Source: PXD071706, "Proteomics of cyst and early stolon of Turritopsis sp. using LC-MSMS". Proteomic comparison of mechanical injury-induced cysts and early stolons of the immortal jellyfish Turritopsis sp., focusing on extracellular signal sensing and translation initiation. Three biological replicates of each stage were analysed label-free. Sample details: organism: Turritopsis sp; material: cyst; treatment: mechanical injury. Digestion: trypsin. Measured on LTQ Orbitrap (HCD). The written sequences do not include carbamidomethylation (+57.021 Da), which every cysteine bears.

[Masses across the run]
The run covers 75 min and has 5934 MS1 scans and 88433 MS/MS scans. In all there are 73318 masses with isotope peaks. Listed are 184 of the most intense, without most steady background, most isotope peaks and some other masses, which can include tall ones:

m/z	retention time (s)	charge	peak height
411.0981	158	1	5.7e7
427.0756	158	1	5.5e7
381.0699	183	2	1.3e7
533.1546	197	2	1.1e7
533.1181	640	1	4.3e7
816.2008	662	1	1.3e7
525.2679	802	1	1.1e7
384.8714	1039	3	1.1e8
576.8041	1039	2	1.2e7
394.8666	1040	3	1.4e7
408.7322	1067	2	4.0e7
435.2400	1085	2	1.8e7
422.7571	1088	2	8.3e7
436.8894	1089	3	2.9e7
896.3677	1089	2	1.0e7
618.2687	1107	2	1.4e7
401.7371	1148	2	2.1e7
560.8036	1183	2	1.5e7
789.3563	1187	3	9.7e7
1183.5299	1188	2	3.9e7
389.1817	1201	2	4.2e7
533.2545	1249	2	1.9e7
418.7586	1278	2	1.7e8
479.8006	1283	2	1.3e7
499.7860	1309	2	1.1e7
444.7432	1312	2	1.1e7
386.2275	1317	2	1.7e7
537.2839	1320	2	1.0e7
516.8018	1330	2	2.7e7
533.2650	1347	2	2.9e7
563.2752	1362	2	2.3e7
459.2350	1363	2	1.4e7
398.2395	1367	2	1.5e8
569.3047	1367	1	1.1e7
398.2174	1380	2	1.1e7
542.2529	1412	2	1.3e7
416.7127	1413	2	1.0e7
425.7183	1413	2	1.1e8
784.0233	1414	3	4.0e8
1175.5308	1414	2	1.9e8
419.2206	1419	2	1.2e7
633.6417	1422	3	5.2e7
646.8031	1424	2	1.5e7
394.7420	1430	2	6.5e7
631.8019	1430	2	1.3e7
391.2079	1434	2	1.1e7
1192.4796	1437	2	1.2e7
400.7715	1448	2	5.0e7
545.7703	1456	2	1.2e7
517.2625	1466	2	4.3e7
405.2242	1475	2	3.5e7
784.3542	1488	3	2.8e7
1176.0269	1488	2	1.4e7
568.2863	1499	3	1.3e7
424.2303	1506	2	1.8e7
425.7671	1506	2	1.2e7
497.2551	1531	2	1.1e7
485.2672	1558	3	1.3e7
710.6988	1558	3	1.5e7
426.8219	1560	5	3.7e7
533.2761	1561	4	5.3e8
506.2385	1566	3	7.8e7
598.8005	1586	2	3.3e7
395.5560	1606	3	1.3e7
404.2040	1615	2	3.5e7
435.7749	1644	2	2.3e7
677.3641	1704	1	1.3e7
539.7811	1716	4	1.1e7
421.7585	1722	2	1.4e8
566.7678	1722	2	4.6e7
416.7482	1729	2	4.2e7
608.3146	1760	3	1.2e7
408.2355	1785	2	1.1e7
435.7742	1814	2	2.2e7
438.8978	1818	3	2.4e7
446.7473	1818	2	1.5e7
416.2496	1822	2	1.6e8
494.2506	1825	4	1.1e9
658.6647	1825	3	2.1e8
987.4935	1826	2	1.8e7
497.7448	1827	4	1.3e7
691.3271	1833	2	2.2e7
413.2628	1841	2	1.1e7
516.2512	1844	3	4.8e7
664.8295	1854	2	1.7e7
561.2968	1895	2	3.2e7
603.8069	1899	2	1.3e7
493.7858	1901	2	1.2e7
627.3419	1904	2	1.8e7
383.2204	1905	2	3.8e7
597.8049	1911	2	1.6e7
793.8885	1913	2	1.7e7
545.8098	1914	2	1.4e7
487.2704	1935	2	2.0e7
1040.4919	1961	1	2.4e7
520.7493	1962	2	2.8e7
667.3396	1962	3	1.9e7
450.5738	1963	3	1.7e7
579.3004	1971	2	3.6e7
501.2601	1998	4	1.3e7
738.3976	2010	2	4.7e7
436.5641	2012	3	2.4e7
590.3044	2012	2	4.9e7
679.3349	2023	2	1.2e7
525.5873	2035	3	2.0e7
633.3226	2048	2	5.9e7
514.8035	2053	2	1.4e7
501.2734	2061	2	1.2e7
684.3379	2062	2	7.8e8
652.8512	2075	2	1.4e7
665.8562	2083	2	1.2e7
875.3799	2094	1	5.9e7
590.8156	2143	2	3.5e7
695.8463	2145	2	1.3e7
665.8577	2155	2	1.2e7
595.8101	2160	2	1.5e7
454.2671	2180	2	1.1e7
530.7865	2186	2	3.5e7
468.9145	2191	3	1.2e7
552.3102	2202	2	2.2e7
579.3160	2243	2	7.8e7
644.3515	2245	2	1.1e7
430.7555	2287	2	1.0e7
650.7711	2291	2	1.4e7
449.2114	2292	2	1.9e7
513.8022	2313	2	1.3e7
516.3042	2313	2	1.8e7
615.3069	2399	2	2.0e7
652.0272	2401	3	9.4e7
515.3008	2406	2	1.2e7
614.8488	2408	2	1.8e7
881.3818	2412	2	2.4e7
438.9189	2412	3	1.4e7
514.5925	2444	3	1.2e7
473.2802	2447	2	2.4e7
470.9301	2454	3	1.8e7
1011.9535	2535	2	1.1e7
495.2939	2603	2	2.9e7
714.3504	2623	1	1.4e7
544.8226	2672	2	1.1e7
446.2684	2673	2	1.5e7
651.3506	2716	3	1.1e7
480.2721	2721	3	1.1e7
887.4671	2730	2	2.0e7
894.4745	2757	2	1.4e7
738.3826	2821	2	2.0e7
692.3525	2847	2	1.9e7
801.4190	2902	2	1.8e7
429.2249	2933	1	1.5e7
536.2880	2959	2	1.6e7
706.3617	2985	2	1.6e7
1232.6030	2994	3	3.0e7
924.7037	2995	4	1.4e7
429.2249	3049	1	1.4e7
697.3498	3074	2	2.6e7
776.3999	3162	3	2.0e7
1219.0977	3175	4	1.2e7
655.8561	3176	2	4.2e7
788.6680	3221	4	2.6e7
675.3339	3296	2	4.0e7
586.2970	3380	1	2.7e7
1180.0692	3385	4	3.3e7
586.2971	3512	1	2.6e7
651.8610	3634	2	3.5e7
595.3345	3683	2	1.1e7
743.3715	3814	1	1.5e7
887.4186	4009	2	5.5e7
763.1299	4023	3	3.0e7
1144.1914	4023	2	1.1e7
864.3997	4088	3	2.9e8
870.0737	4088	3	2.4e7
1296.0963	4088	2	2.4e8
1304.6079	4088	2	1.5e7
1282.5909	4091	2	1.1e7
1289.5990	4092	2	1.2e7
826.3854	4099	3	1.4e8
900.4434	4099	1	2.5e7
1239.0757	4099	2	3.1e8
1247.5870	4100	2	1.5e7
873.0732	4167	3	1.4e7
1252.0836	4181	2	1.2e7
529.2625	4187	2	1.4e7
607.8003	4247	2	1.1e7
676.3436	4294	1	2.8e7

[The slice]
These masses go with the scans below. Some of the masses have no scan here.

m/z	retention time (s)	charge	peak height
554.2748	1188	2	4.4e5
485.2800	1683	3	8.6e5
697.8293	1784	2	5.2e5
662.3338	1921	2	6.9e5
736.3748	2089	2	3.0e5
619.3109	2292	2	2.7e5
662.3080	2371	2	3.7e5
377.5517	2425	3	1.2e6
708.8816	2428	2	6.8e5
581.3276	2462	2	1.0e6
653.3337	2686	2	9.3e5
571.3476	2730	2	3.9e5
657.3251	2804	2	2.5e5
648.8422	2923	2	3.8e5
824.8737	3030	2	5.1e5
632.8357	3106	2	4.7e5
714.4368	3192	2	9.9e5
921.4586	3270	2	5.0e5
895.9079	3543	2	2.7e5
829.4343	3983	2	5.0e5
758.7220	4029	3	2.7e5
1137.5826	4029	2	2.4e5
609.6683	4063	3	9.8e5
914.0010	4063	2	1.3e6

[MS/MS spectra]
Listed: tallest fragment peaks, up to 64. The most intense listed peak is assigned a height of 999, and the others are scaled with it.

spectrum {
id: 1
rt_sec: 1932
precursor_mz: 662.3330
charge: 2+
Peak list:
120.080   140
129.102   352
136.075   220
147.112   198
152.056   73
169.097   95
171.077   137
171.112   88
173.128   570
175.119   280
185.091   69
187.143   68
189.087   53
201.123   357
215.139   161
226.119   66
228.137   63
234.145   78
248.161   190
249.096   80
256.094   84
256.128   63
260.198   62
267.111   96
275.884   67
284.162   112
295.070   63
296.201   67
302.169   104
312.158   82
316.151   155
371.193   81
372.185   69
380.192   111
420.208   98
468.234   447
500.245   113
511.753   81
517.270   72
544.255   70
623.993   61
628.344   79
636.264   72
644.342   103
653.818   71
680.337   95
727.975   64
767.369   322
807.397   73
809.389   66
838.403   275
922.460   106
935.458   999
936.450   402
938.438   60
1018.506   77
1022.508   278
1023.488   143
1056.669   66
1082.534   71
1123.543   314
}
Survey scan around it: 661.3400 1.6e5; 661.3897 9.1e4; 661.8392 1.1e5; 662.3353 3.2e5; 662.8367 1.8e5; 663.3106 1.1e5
Proposed peptide: SLTSPASYENVR
Certainty: high, 99%
Peak assignments:
ion	m/z
imm. Y	136.075
int. PA	169.097
int. TS-H2O	171.077
a2	173.128
y1	175.119
int. SP	185.091
int. LT-CO	187.143
int. TS	189.087
b2	201.123
int. LT	215.139
int. SPA	256.128
b3-H2O	284.162
b3	302.169
b4-H2O	371.193
y8²⁺	468.234
y4-NH3	500.245
y9²⁺	511.753
y4	517.270
precursor-NH3²⁺	653.818
y5	680.337
y6	767.369
b8	807.397
y7	838.403
y8	935.458
y9	1022.508
y10	1123.543

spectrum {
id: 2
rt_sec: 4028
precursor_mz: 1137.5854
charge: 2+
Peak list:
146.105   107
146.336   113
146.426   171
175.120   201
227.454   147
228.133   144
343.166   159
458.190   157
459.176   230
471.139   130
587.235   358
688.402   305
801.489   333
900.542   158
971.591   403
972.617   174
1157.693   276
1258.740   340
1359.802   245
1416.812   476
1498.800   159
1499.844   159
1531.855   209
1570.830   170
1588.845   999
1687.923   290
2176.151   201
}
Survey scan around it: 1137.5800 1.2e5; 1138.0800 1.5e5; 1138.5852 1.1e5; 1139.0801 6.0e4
Proposed peptide: VQDDEVGDGTTSVAVLASELLR
Certainty: high, 99%
Peak assignments:
ion	m/z
y1	175.120
b2	228.133
b3	343.166
b4	458.190
int. DDEV	459.176
b5	587.235
y6	688.402
y7	801.489
y8	900.542
y9	971.591
y11	1157.693
y12	1258.740
y13	1359.802
y14	1416.812
y15	1531.855
y16-H2O	1570.830
y16	1588.845
y17	1687.923

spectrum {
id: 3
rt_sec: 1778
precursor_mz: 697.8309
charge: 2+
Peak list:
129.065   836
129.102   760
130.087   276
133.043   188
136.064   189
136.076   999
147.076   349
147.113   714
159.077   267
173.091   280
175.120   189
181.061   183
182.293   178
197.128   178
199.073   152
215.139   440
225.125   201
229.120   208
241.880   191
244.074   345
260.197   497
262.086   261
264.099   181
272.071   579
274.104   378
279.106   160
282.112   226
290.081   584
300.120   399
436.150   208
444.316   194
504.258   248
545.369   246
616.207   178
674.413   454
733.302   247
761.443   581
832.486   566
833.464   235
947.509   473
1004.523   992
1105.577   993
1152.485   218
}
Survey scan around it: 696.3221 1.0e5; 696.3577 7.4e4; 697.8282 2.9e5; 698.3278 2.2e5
Proposed peptide: ECTGDASETAILK
Certainty: high, 99%
Peak assignments:
ion	m/z
y1-H2O	129.102
y1-NH3	130.087
imm. C(cam)	133.043
y1	147.113
int. TG	159.077
int. TA	173.091
y2	260.197
a2	262.086
b2-H2O	272.071
int. TGD	274.104
b2	290.081
y4	444.316
y5	545.369
b6-H2O	616.207
y6	674.413
y7	761.443
y8	832.486
y9	947.509
y10	1004.523
y11	1105.577

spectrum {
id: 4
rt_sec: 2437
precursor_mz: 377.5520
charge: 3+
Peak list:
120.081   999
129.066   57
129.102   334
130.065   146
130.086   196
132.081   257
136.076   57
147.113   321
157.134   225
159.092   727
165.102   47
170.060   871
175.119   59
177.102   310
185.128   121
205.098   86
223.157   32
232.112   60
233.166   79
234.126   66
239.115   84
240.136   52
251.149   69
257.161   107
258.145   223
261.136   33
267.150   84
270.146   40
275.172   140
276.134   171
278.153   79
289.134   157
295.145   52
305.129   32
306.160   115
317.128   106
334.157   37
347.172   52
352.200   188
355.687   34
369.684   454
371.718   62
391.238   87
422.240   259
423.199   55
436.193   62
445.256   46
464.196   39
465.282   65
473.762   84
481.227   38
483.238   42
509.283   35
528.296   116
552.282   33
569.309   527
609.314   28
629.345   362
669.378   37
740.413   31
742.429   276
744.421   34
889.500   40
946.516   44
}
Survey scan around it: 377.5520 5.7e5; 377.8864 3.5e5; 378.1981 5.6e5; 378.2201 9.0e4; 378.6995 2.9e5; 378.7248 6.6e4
Proposed peptide: IAGFITHLMK
Certainty: high, 99%
Peak assignments:
ion	m/z
imm. F	120.081
y1-H2O	129.102
y1-NH3	130.086
y1	147.113
a2	157.134
b2	185.128
int. AGF	276.134
y2	278.153
int. ITH	352.200
y6²⁺	371.718
y3	391.238
y7²⁺	445.256
int. ITHL	465.282
y8²⁺	473.762
int. THLM	483.238
y9²⁺	509.283
y4	528.296
y5	629.345
b7	740.413
y6	742.429
y7	889.500
y8	946.516

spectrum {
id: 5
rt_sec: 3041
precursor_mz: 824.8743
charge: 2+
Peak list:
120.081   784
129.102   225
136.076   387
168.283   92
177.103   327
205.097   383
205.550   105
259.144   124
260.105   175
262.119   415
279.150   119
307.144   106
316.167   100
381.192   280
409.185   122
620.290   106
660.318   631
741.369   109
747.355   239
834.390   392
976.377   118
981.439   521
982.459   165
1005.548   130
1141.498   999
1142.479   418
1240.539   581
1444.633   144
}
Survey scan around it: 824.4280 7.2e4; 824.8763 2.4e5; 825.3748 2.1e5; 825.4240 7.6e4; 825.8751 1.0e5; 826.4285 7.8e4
Proposed peptide: GFGFVCFSSPDEATK
Certainty: high, 99%
Peak assignments:
ion	m/z
imm. F	120.081
y1-H2O	129.102
a2	177.103
b2	205.097
int. VC	260.105
b3	262.119
a4	381.192
b4	409.185
y6	660.318
y7	747.355
y8	834.390
y9	981.439
y10	1141.498
y11	1240.539
y13	1444.633

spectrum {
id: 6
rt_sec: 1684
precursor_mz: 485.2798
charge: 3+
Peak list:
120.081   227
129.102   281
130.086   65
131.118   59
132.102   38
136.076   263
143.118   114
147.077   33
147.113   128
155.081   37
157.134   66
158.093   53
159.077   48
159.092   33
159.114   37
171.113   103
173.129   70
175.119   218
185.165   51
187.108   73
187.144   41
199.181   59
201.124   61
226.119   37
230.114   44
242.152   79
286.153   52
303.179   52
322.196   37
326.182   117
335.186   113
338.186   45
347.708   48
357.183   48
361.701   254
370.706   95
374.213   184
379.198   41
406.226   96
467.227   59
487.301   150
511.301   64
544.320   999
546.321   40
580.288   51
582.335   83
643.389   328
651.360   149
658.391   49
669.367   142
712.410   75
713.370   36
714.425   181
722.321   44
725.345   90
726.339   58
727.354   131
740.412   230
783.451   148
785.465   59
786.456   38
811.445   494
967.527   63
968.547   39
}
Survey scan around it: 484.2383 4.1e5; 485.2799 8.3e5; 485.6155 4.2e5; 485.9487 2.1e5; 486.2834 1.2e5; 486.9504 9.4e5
Proposed peptide: TRPGVASAAVGLAQR
Certainty: high, 99%
Peak assignments:
ion	m/z
int. VA-CO	143.118
int. PG	155.081
y1-NH3	158.093
int. AS	159.077
int. VA	171.113
y1	175.119
int. ASA	230.114
int. AAV	242.152
y2-NH3	286.153
y2	303.179
y6²⁺	322.196
b7-H2O²⁺	326.182
b7²⁺	335.186
b3-NH3	338.186
y3-NH3	357.183
b8-H2O²⁺	361.701
b8²⁺	370.706
y3	374.213
b9²⁺	406.226
y4	487.301
b5	511.301
y5	544.320
b6	582.335
y6	643.389
b7-H2O	651.360
b7	669.367
a8	712.410
y7	714.425
b8	740.412
a9	783.451
y8	785.465
b9	811.445
b11	967.527

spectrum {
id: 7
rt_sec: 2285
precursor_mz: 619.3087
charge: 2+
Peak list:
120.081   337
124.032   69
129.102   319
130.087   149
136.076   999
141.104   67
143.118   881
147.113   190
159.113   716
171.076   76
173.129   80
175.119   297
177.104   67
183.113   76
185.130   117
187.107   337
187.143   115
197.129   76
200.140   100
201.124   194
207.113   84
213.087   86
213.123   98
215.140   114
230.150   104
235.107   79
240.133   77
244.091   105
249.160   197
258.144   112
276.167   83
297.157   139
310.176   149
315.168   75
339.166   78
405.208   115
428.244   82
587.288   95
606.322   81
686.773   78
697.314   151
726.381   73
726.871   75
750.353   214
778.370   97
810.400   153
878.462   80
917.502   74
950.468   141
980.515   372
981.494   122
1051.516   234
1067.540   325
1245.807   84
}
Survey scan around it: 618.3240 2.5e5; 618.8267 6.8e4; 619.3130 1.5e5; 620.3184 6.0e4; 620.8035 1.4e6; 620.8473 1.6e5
Proposed peptide: SVTSIYNYYK
Certainty: fairly high, 90%
Peak assignments:
ion	m/z
y1-H2O	129.102
y1-NH3	130.087
imm. Y	136.076
y1	147.113
a2	159.113
b2	187.107
y2	310.176
y4	587.288
y5	750.353
y7	950.468
y8	1051.516

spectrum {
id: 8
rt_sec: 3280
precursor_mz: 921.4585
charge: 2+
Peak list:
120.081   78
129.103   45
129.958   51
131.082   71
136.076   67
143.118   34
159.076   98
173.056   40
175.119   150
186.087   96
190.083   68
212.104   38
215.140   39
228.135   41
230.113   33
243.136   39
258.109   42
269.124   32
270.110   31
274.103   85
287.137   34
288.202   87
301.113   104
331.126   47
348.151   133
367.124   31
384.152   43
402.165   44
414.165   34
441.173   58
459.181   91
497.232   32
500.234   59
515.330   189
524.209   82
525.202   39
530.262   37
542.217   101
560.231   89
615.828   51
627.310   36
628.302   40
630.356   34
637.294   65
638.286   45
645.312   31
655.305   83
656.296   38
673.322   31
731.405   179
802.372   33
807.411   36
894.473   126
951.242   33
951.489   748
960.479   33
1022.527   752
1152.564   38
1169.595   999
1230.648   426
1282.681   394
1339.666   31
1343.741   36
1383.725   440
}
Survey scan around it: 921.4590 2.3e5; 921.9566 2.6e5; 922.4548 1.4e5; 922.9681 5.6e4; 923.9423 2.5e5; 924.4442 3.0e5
Proposed peptide: SADGQTLFAGYTDNLIR
Certainty: high, 99%
Peak assignments:
ion	m/z
imm. F	120.081
a2	131.082
imm. Y	136.076
b2	159.076
int. DG	173.056
y1	175.119
int. GQ	186.087
int. QT-H2O	212.104
int. TL	215.140
int. NL	228.135
int. QT	230.113
int. GQT-H2O	269.124
b3	274.103
int. GQT	287.137
y2	288.202
int. DGQ	301.113
b4	331.126
int. DGQT	402.165
b5-H2O	441.173
b5	459.181
y4	515.330
b6-H2O	542.217
b6	560.231
y5	630.356
b7-H2O	655.305
b7	673.322
y6	731.405
b8-H2O	802.372
y7	894.473
y8	951.489
y9	1022.527
y10-NH3	1152.564
y10	1169.595
y11	1282.681
y12	1383.725

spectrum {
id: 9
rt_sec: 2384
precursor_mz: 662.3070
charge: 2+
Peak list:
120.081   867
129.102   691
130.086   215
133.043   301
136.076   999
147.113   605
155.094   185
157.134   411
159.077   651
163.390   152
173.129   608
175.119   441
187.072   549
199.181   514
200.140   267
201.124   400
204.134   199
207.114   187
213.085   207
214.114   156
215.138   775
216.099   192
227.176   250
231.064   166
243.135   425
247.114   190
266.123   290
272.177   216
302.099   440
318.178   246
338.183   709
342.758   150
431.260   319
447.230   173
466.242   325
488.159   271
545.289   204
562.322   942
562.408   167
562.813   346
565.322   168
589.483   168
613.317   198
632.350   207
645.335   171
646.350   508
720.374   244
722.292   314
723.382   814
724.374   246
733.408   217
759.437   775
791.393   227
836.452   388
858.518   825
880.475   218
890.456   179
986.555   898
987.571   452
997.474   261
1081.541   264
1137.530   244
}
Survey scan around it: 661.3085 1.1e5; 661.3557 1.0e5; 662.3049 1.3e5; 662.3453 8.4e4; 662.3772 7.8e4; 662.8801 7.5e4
Proposed peptide: DADDAIYELNGK
Certainty: high, 99%
Peak assignments:
ion	m/z
y1-H2O	129.102
y1-NH3	130.086
imm. Y	136.076
y1	147.113
a2	159.077
b2	187.072
y2	204.134
b3	302.099
y3	318.178
y4	431.260
b5	488.159
y6	723.382
y7	836.452
y8-NH3	890.456
y10	1137.530

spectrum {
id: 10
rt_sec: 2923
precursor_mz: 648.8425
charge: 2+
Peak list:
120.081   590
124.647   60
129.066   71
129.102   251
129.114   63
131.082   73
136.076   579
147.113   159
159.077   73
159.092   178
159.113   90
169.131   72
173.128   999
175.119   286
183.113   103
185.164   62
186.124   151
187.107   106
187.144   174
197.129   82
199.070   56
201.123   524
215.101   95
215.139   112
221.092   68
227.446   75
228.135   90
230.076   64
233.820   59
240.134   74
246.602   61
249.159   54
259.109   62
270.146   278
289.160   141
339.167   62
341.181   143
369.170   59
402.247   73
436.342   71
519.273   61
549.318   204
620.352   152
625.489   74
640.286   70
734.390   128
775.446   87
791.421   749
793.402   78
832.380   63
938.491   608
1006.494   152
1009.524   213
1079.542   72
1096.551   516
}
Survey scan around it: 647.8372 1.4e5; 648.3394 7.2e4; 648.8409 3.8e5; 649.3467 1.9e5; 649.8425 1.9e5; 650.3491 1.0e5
Proposed peptide: SLSAFGNAFLNR
Certainty: high, 99%
Peak assignments:
ion	m/z
imm. F	120.081
imm. R	129.114
int. SA-CO	131.082
int. SA	159.077
a2	173.128
y1	175.119
b2-H2O	183.113
b2	201.123
int. LN	228.135
b3-H2O	270.146
y2	289.160
b4-H2O	341.181
y3	402.247
y4	549.318
y5	620.352
y6	734.390
y7	791.421
y8	938.491
y9	1009.524
y10-NH3	1079.542
y10	1096.551

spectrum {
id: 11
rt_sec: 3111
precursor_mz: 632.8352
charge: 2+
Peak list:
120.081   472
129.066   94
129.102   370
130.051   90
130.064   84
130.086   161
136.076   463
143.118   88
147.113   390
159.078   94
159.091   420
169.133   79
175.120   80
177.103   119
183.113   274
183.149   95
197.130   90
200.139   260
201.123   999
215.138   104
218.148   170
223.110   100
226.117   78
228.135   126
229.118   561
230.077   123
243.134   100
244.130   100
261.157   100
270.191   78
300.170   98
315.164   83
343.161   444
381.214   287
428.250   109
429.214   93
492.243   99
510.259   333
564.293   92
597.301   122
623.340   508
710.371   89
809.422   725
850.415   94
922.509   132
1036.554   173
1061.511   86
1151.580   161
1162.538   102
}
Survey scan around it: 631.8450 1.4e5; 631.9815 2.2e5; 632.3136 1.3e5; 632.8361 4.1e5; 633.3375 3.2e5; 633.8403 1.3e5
Proposed peptide: LDNLWLEYAK
Certainty: high, 99%
Peak assignments:
ion	m/z
y1-H2O	129.102
y1-NH3	130.086
imm. Y	136.076
y1	147.113
imm. W	159.091
y2-H2O	200.139
a2	201.123
int. LE-CO	215.138
y2	218.148
int. NL	228.135
b2	229.118
int. DN	230.077
int. LE	243.134
int. LW	300.170
a3	315.164
b3	343.161
y3	381.214
int. WLE	429.214
y4-H2O	492.243
y4	510.259
y5	623.340
y6	809.422
y7	922.509
y8	1036.554
y9	1151.580

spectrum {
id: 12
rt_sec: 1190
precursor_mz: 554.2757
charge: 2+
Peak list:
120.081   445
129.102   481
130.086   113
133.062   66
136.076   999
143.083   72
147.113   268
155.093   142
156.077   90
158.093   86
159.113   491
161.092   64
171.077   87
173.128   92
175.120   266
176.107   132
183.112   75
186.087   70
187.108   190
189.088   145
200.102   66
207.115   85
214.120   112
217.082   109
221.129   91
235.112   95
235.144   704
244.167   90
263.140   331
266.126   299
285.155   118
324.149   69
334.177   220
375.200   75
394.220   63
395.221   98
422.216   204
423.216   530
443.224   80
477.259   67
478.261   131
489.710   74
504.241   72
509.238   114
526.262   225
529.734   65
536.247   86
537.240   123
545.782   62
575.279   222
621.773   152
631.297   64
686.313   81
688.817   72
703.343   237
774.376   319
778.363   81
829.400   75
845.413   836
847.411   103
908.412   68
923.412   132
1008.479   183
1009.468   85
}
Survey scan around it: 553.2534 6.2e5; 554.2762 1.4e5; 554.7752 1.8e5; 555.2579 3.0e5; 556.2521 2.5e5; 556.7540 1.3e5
Proposed peptide: VYAAQAEAER
Certainty: high, 99%
Peak assignments:
ion	m/z
imm. Y	136.076
int. AA	143.083
y1-NH3	158.093
y1	175.120
int. AQ	200.102
a2	235.144
b2	263.140
b3	334.177
y3	375.200
y4	504.241
y5	575.279
y6-NH3	686.313
y6	703.343
y7	774.376
y8	845.413
y9	1008.479

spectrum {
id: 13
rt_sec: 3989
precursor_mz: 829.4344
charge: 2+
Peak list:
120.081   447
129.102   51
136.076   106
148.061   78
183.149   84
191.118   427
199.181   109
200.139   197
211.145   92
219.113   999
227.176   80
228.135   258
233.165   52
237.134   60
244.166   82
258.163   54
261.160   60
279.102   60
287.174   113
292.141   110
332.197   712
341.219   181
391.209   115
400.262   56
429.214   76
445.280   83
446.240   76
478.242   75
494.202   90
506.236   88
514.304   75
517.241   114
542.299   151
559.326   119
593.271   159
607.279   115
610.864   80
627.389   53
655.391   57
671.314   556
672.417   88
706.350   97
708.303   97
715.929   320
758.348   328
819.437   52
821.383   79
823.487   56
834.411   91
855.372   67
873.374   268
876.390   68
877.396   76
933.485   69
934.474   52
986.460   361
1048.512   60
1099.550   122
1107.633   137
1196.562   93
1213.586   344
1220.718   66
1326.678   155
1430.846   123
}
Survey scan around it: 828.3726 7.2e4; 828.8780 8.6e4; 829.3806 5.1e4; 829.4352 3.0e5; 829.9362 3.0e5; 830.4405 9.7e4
Proposed peptide: AFLINLIDSPGHVDF
Certainty: high, 99%
Peak assignments:
ion	m/z
imm. F	120.081
a2	191.118
int. LI-CO	199.181
int. IN-CO	200.139
b2	219.113
int. LI	227.176
int. IN	228.135
int. FL-CO	233.165
int. HV	237.134
int. FL	261.160
int. PGH	292.141
b3	332.197
int. LIN	341.219
int. PGHV	391.209
b4	445.280
int. PGHVD	506.236
y4	517.241
b5-NH3	542.299
b5	559.326
y6	671.314
y7	758.348
y8-H2O	855.372
y8	873.374
y9	986.460
y10	1099.550
y11-NH3	1196.562
y11	1213.586
y12	1326.678

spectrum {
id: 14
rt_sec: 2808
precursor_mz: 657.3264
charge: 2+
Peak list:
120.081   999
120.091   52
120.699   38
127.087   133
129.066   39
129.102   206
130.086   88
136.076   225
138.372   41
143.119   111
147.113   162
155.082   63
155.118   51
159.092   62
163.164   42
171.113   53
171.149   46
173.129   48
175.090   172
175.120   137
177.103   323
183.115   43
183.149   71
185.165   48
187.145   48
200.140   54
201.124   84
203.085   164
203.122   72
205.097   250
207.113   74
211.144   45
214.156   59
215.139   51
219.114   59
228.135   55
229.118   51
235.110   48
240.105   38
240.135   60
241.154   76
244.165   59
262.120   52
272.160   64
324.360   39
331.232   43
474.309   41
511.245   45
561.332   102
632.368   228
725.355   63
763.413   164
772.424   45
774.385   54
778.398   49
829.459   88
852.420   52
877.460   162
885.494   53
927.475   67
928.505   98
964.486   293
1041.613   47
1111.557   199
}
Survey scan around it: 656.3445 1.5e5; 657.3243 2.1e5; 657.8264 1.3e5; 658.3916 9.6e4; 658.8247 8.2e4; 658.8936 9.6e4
Proposed peptide: AMFSNMASSLVR
Certainty: high, 99%
Peak assignments:
ion	m/z
imm. F	120.081
int. SL-CO	173.129
a2	175.090
y1	175.120
int. SL	201.124
b2	203.085
y4	474.309
y5	561.332
y6	632.368
y7	763.413
y8	877.460
y9	964.486
y10	1111.557

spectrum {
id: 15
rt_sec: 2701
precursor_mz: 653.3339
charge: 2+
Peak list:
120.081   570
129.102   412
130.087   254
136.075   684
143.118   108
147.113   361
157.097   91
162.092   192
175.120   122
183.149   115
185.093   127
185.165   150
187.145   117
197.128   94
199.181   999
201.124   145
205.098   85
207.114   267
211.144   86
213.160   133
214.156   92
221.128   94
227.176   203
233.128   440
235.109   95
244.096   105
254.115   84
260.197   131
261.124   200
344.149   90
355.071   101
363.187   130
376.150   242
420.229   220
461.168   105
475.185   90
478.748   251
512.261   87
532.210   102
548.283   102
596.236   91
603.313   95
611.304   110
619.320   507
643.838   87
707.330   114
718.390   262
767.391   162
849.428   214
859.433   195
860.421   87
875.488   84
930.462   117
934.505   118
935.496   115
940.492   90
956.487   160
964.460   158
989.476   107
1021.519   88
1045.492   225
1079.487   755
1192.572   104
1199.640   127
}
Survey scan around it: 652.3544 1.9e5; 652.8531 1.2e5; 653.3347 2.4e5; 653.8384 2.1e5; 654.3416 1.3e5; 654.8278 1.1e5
Proposed peptide: LIDDMVAQCLK
Certainty: high, 99%
Peak assignments:
ion	m/z
y1-H2O	129.102
y1-NH3	130.087
y1	147.113
a2	199.181
b2	227.176
y2	260.197
y3	420.229
int. DDMV	461.168
int. IDDM	475.185
y4	548.283
y5	619.320
y6	718.390
y7	849.428
y8	964.460
y9	1079.487
y10	1192.572

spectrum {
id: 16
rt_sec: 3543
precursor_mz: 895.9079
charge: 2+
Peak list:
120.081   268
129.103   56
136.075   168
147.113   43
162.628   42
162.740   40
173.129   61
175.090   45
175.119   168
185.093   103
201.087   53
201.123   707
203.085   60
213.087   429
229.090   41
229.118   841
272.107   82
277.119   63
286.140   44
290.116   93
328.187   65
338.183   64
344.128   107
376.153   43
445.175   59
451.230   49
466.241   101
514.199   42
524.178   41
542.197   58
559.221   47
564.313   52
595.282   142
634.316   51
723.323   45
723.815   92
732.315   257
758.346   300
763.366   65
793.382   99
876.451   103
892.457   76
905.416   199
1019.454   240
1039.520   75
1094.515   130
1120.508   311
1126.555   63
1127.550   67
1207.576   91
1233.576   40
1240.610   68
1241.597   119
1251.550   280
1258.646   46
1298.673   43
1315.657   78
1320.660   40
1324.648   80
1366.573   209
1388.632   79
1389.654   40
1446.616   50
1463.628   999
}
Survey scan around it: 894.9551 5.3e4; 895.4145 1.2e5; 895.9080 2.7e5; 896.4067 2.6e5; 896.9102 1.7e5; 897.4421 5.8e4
Proposed peptide: DLVPDMTNFYEQYR
Certainty: high, 99%
Peak assignments:
ion	m/z
imm. F	120.081
imm. Y	136.075
y1	175.119
int. PD-CO	185.093
a2	201.123
int. PD	213.087
b2	229.118
b3	328.187
y2	338.183
int. PDM	344.128
int. PDMT	445.175
y3	466.241
int. PDMTN	559.221
y4	595.282
y11²⁺	732.315
y5	758.346
y6	905.416
y7	1019.454
y8	1120.508
y9	1251.550
y10	1366.573
y11	1463.628
Likely co-fragmented peptide: AMSIM[+15.9949]NSFVNDIFER [z=2] - b2 203.085, b3 290.116, y3 451.230, y4 564.313, y6 793.382, y7 892.457, y8 1039.520, y9 1126.555

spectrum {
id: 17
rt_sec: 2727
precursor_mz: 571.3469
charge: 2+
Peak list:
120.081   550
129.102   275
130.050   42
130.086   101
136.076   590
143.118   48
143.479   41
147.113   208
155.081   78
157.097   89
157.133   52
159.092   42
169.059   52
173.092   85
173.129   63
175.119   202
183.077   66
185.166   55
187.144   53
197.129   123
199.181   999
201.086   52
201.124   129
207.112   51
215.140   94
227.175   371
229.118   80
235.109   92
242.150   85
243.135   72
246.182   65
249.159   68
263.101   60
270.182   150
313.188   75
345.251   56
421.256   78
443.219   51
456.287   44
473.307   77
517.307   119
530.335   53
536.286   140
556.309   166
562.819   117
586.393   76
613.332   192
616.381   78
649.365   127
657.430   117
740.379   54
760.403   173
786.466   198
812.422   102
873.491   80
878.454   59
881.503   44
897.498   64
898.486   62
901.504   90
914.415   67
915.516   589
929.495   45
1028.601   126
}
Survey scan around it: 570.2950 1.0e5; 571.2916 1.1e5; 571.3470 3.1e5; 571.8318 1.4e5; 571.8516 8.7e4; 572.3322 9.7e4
Proposed peptide: LLEEALQVVK
Certainty: high, 99%
Peak assignments:
ion	m/z
y1-H2O	129.102
y1-NH3	130.086
y1	147.113
a2	199.181
b2	227.175
y2	246.182
int. ALQ	313.188
y3	345.251
y4-NH3	456.287
y4	473.307
y5	586.393
y6	657.430
y7	786.466
y8-H2O	897.498
y8-NH3	898.486
y8	915.516
y9	1028.601

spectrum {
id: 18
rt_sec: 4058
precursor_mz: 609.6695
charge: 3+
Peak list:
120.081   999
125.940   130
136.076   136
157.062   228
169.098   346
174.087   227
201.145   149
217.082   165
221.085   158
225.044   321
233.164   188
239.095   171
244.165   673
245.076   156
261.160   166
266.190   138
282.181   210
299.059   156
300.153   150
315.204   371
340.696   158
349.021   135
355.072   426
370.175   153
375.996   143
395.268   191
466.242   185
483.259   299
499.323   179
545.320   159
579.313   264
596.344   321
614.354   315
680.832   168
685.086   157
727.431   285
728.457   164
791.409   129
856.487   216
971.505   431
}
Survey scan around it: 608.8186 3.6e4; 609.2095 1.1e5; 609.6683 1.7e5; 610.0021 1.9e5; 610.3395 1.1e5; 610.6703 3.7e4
Proposed peptide: NSPAIIFIDELDAIAPK
Certainty: high, 99%
Peak assignments:
ion	m/z
imm. F	120.081
int. PA	169.098
a2	174.087
int. DE-CO	217.082
int. IF-CO	233.164
y2	244.165
int. DE	245.076
int. IF	261.160
int. PAI	282.181
y3	315.204
b4	370.175
int. PAII	395.268
b5	483.259
y5	499.323
b6-NH3	579.313
b6	596.344
y6	614.354
y7	727.431
b8	856.487
b9	971.505

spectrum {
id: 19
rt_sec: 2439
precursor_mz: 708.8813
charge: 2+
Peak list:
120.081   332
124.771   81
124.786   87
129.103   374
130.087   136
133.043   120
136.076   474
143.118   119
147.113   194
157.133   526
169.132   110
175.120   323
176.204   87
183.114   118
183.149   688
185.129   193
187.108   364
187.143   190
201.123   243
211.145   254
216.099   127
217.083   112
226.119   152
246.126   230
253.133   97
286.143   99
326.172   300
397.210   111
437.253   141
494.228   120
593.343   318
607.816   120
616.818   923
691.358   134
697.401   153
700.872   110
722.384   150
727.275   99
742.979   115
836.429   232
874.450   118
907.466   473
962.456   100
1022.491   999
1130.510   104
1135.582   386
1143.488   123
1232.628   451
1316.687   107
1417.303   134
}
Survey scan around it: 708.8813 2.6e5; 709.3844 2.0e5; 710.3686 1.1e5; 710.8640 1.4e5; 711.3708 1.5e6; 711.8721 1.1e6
Proposed peptide: AIPLDANEGVYVR
Certainty: high, 99%
Peak assignments:
ion	m/z
imm. Y	136.076
a2	157.133
y1	175.120
int. IP-CO	183.149
b2	185.129
int. IP	211.145
int. PLD	326.172
int. PLDA	397.210
y3	437.253
y5	593.343
y11-H2O²⁺	607.816
y11²⁺	616.818
y6	722.384
y7	836.429
y8	907.466
y9	1022.491
y10	1135.582
y11	1232.628

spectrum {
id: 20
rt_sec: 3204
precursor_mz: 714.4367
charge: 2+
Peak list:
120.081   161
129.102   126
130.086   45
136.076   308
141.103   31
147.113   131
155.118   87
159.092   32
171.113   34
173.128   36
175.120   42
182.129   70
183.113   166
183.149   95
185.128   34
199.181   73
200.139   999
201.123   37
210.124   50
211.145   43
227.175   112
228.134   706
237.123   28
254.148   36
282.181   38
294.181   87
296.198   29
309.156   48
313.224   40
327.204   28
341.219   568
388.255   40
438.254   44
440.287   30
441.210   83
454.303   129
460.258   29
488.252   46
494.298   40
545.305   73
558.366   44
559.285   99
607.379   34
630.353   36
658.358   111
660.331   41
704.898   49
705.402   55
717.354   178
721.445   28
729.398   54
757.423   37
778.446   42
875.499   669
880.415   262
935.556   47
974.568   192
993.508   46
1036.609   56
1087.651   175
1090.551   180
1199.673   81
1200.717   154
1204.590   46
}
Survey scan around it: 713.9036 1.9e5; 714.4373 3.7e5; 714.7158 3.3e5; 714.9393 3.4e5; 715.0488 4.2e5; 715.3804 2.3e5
Proposed peptide: NIIIVPGYGLAVAK
Certainty: high, 99%
Peak assignments:
ion	m/z
y1-H2O	129.102
y1-NH3	130.086
imm. Y	136.076
y1	147.113
int. GL	171.113
int. LA	185.128
int. II-CO	199.181
a2	200.139
y2-NH3	201.123
b2-H2O	210.124
int. II	227.175
b2	228.134
int. VPG	254.148
a3	313.224
b3	341.219
y4	388.255
y9²⁺	438.254
b4	454.303
int. PGYGL	488.252
y6	558.366
int. PGYGLA	559.285
y8	778.446
y9	875.499
y10	974.568
y11	1087.651

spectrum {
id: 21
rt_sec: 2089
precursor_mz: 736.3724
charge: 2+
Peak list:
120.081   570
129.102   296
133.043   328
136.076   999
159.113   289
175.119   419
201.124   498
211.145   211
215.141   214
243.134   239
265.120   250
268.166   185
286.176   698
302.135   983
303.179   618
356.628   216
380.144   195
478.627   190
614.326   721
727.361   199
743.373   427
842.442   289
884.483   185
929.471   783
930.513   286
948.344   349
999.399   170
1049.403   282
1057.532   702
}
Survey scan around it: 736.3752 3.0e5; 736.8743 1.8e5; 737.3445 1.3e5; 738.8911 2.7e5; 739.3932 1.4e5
Proposed peptide: SVDIQSVEPVDQR
Certainty: high, 99%
Peak assignments:
ion	m/z
a2	159.113
y1	175.119
b3	302.135
y2	303.179
y5	614.326
precursor-H2O²⁺	727.361
y6	743.373
y7	842.442
y8	929.471
y9	1057.532

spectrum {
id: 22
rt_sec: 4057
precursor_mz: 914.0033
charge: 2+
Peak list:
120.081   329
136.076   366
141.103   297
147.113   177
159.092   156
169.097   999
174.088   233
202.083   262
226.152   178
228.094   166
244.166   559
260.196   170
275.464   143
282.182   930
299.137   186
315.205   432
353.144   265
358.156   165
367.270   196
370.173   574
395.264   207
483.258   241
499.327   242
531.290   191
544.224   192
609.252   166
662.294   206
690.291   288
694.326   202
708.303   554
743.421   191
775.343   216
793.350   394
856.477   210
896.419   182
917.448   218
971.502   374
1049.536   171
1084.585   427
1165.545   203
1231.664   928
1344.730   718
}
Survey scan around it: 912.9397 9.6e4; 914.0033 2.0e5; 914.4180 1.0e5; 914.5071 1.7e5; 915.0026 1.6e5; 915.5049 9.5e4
The same neutral mass as scan 18, in a different charge state and at about the same time. The peaks in common include scan 18's b4, b5, b8, b9, y2, y3 and y5.
Proposed peptide: NSPAIIFIDELDAIAPK
Certainty: high, 99%
Peak assignments:
ion	m/z
imm. F	120.081
int. PA-CO	141.103
y1	147.113
int. PA	169.097
a2	174.088
b2	202.083
y2	244.166
int. PAI	282.182
b3	299.137
y3	315.205
b4-NH3	353.144
b4	370.173
int. PAII	395.264
b5	483.258
y5	499.327
b7	743.421
b8	856.477
b9	971.502
y10	1084.585
y11	1231.664
y12	1344.730

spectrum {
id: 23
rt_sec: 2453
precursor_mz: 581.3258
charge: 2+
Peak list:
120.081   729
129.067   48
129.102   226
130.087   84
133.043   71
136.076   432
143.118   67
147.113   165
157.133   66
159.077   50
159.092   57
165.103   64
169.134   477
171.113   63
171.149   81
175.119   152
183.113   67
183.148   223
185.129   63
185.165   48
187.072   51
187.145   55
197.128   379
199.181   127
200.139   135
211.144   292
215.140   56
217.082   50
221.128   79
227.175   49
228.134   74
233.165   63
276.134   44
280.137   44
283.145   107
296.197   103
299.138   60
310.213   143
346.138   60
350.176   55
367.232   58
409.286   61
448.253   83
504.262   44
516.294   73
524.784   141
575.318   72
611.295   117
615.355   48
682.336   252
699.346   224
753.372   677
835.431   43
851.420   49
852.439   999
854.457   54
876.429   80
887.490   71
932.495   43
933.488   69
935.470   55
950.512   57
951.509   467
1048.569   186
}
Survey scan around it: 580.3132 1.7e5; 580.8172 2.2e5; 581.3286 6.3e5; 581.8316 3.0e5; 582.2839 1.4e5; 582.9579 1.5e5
Proposed peptide: LPVVAACIYR
Certainty: high, 99%
Peak assignments:
ion	m/z
imm. C(cam)	133.043
imm. Y	136.076
int. VA-CO	143.118
int. PV-CO	169.134
int. VA	171.113
y1	175.119
a2	183.148
int. PV	197.128
b2	211.144
int. PVV	296.197
b3	310.213
int. PVVA	367.232
b4	409.286
y9²⁺	524.784
y4	611.295
y5	682.336
y6	753.372
y7	852.439
y8	951.509
y9	1048.569

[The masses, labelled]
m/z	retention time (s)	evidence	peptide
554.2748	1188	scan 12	VYAAQAEAER
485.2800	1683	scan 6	TRPGVASAAVGLAQR
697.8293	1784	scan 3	ECTGDASETAILK
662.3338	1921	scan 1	SLTSPASYENVR
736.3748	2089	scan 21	SVDIQSVEPVDQR
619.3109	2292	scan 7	SVTSIYNYYK
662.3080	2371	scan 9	DADDAIYELNGK
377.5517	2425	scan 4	IAGFITHLMK
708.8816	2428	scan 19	AIPLDANEGVYVR
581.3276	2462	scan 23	LPVVAACIYR
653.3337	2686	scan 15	LIDDMVAQCLK
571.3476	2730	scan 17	LLEEALQVVK
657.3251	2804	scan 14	AMFSNMASSLVR
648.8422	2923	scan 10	SLSAFGNAFLNR
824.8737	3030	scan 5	GFGFVCFSSPDEATK
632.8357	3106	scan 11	LDNLWLEYAK
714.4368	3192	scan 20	NIIIVPGYGLAVAK
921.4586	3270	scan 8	SADGQTLFAGYTDNLIR
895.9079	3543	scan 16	DLVPDMTNFYEQYR
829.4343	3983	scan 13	AFLINLIDSPGHVDF
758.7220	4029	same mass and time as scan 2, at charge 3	VQDDEVGDGTTSVAVLASELLR
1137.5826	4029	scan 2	VQDDEVGDGTTSVAVLASELLR
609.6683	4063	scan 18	NSPAIIFIDELDAIAPK
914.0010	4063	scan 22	NSPAIIFIDELDAIAPK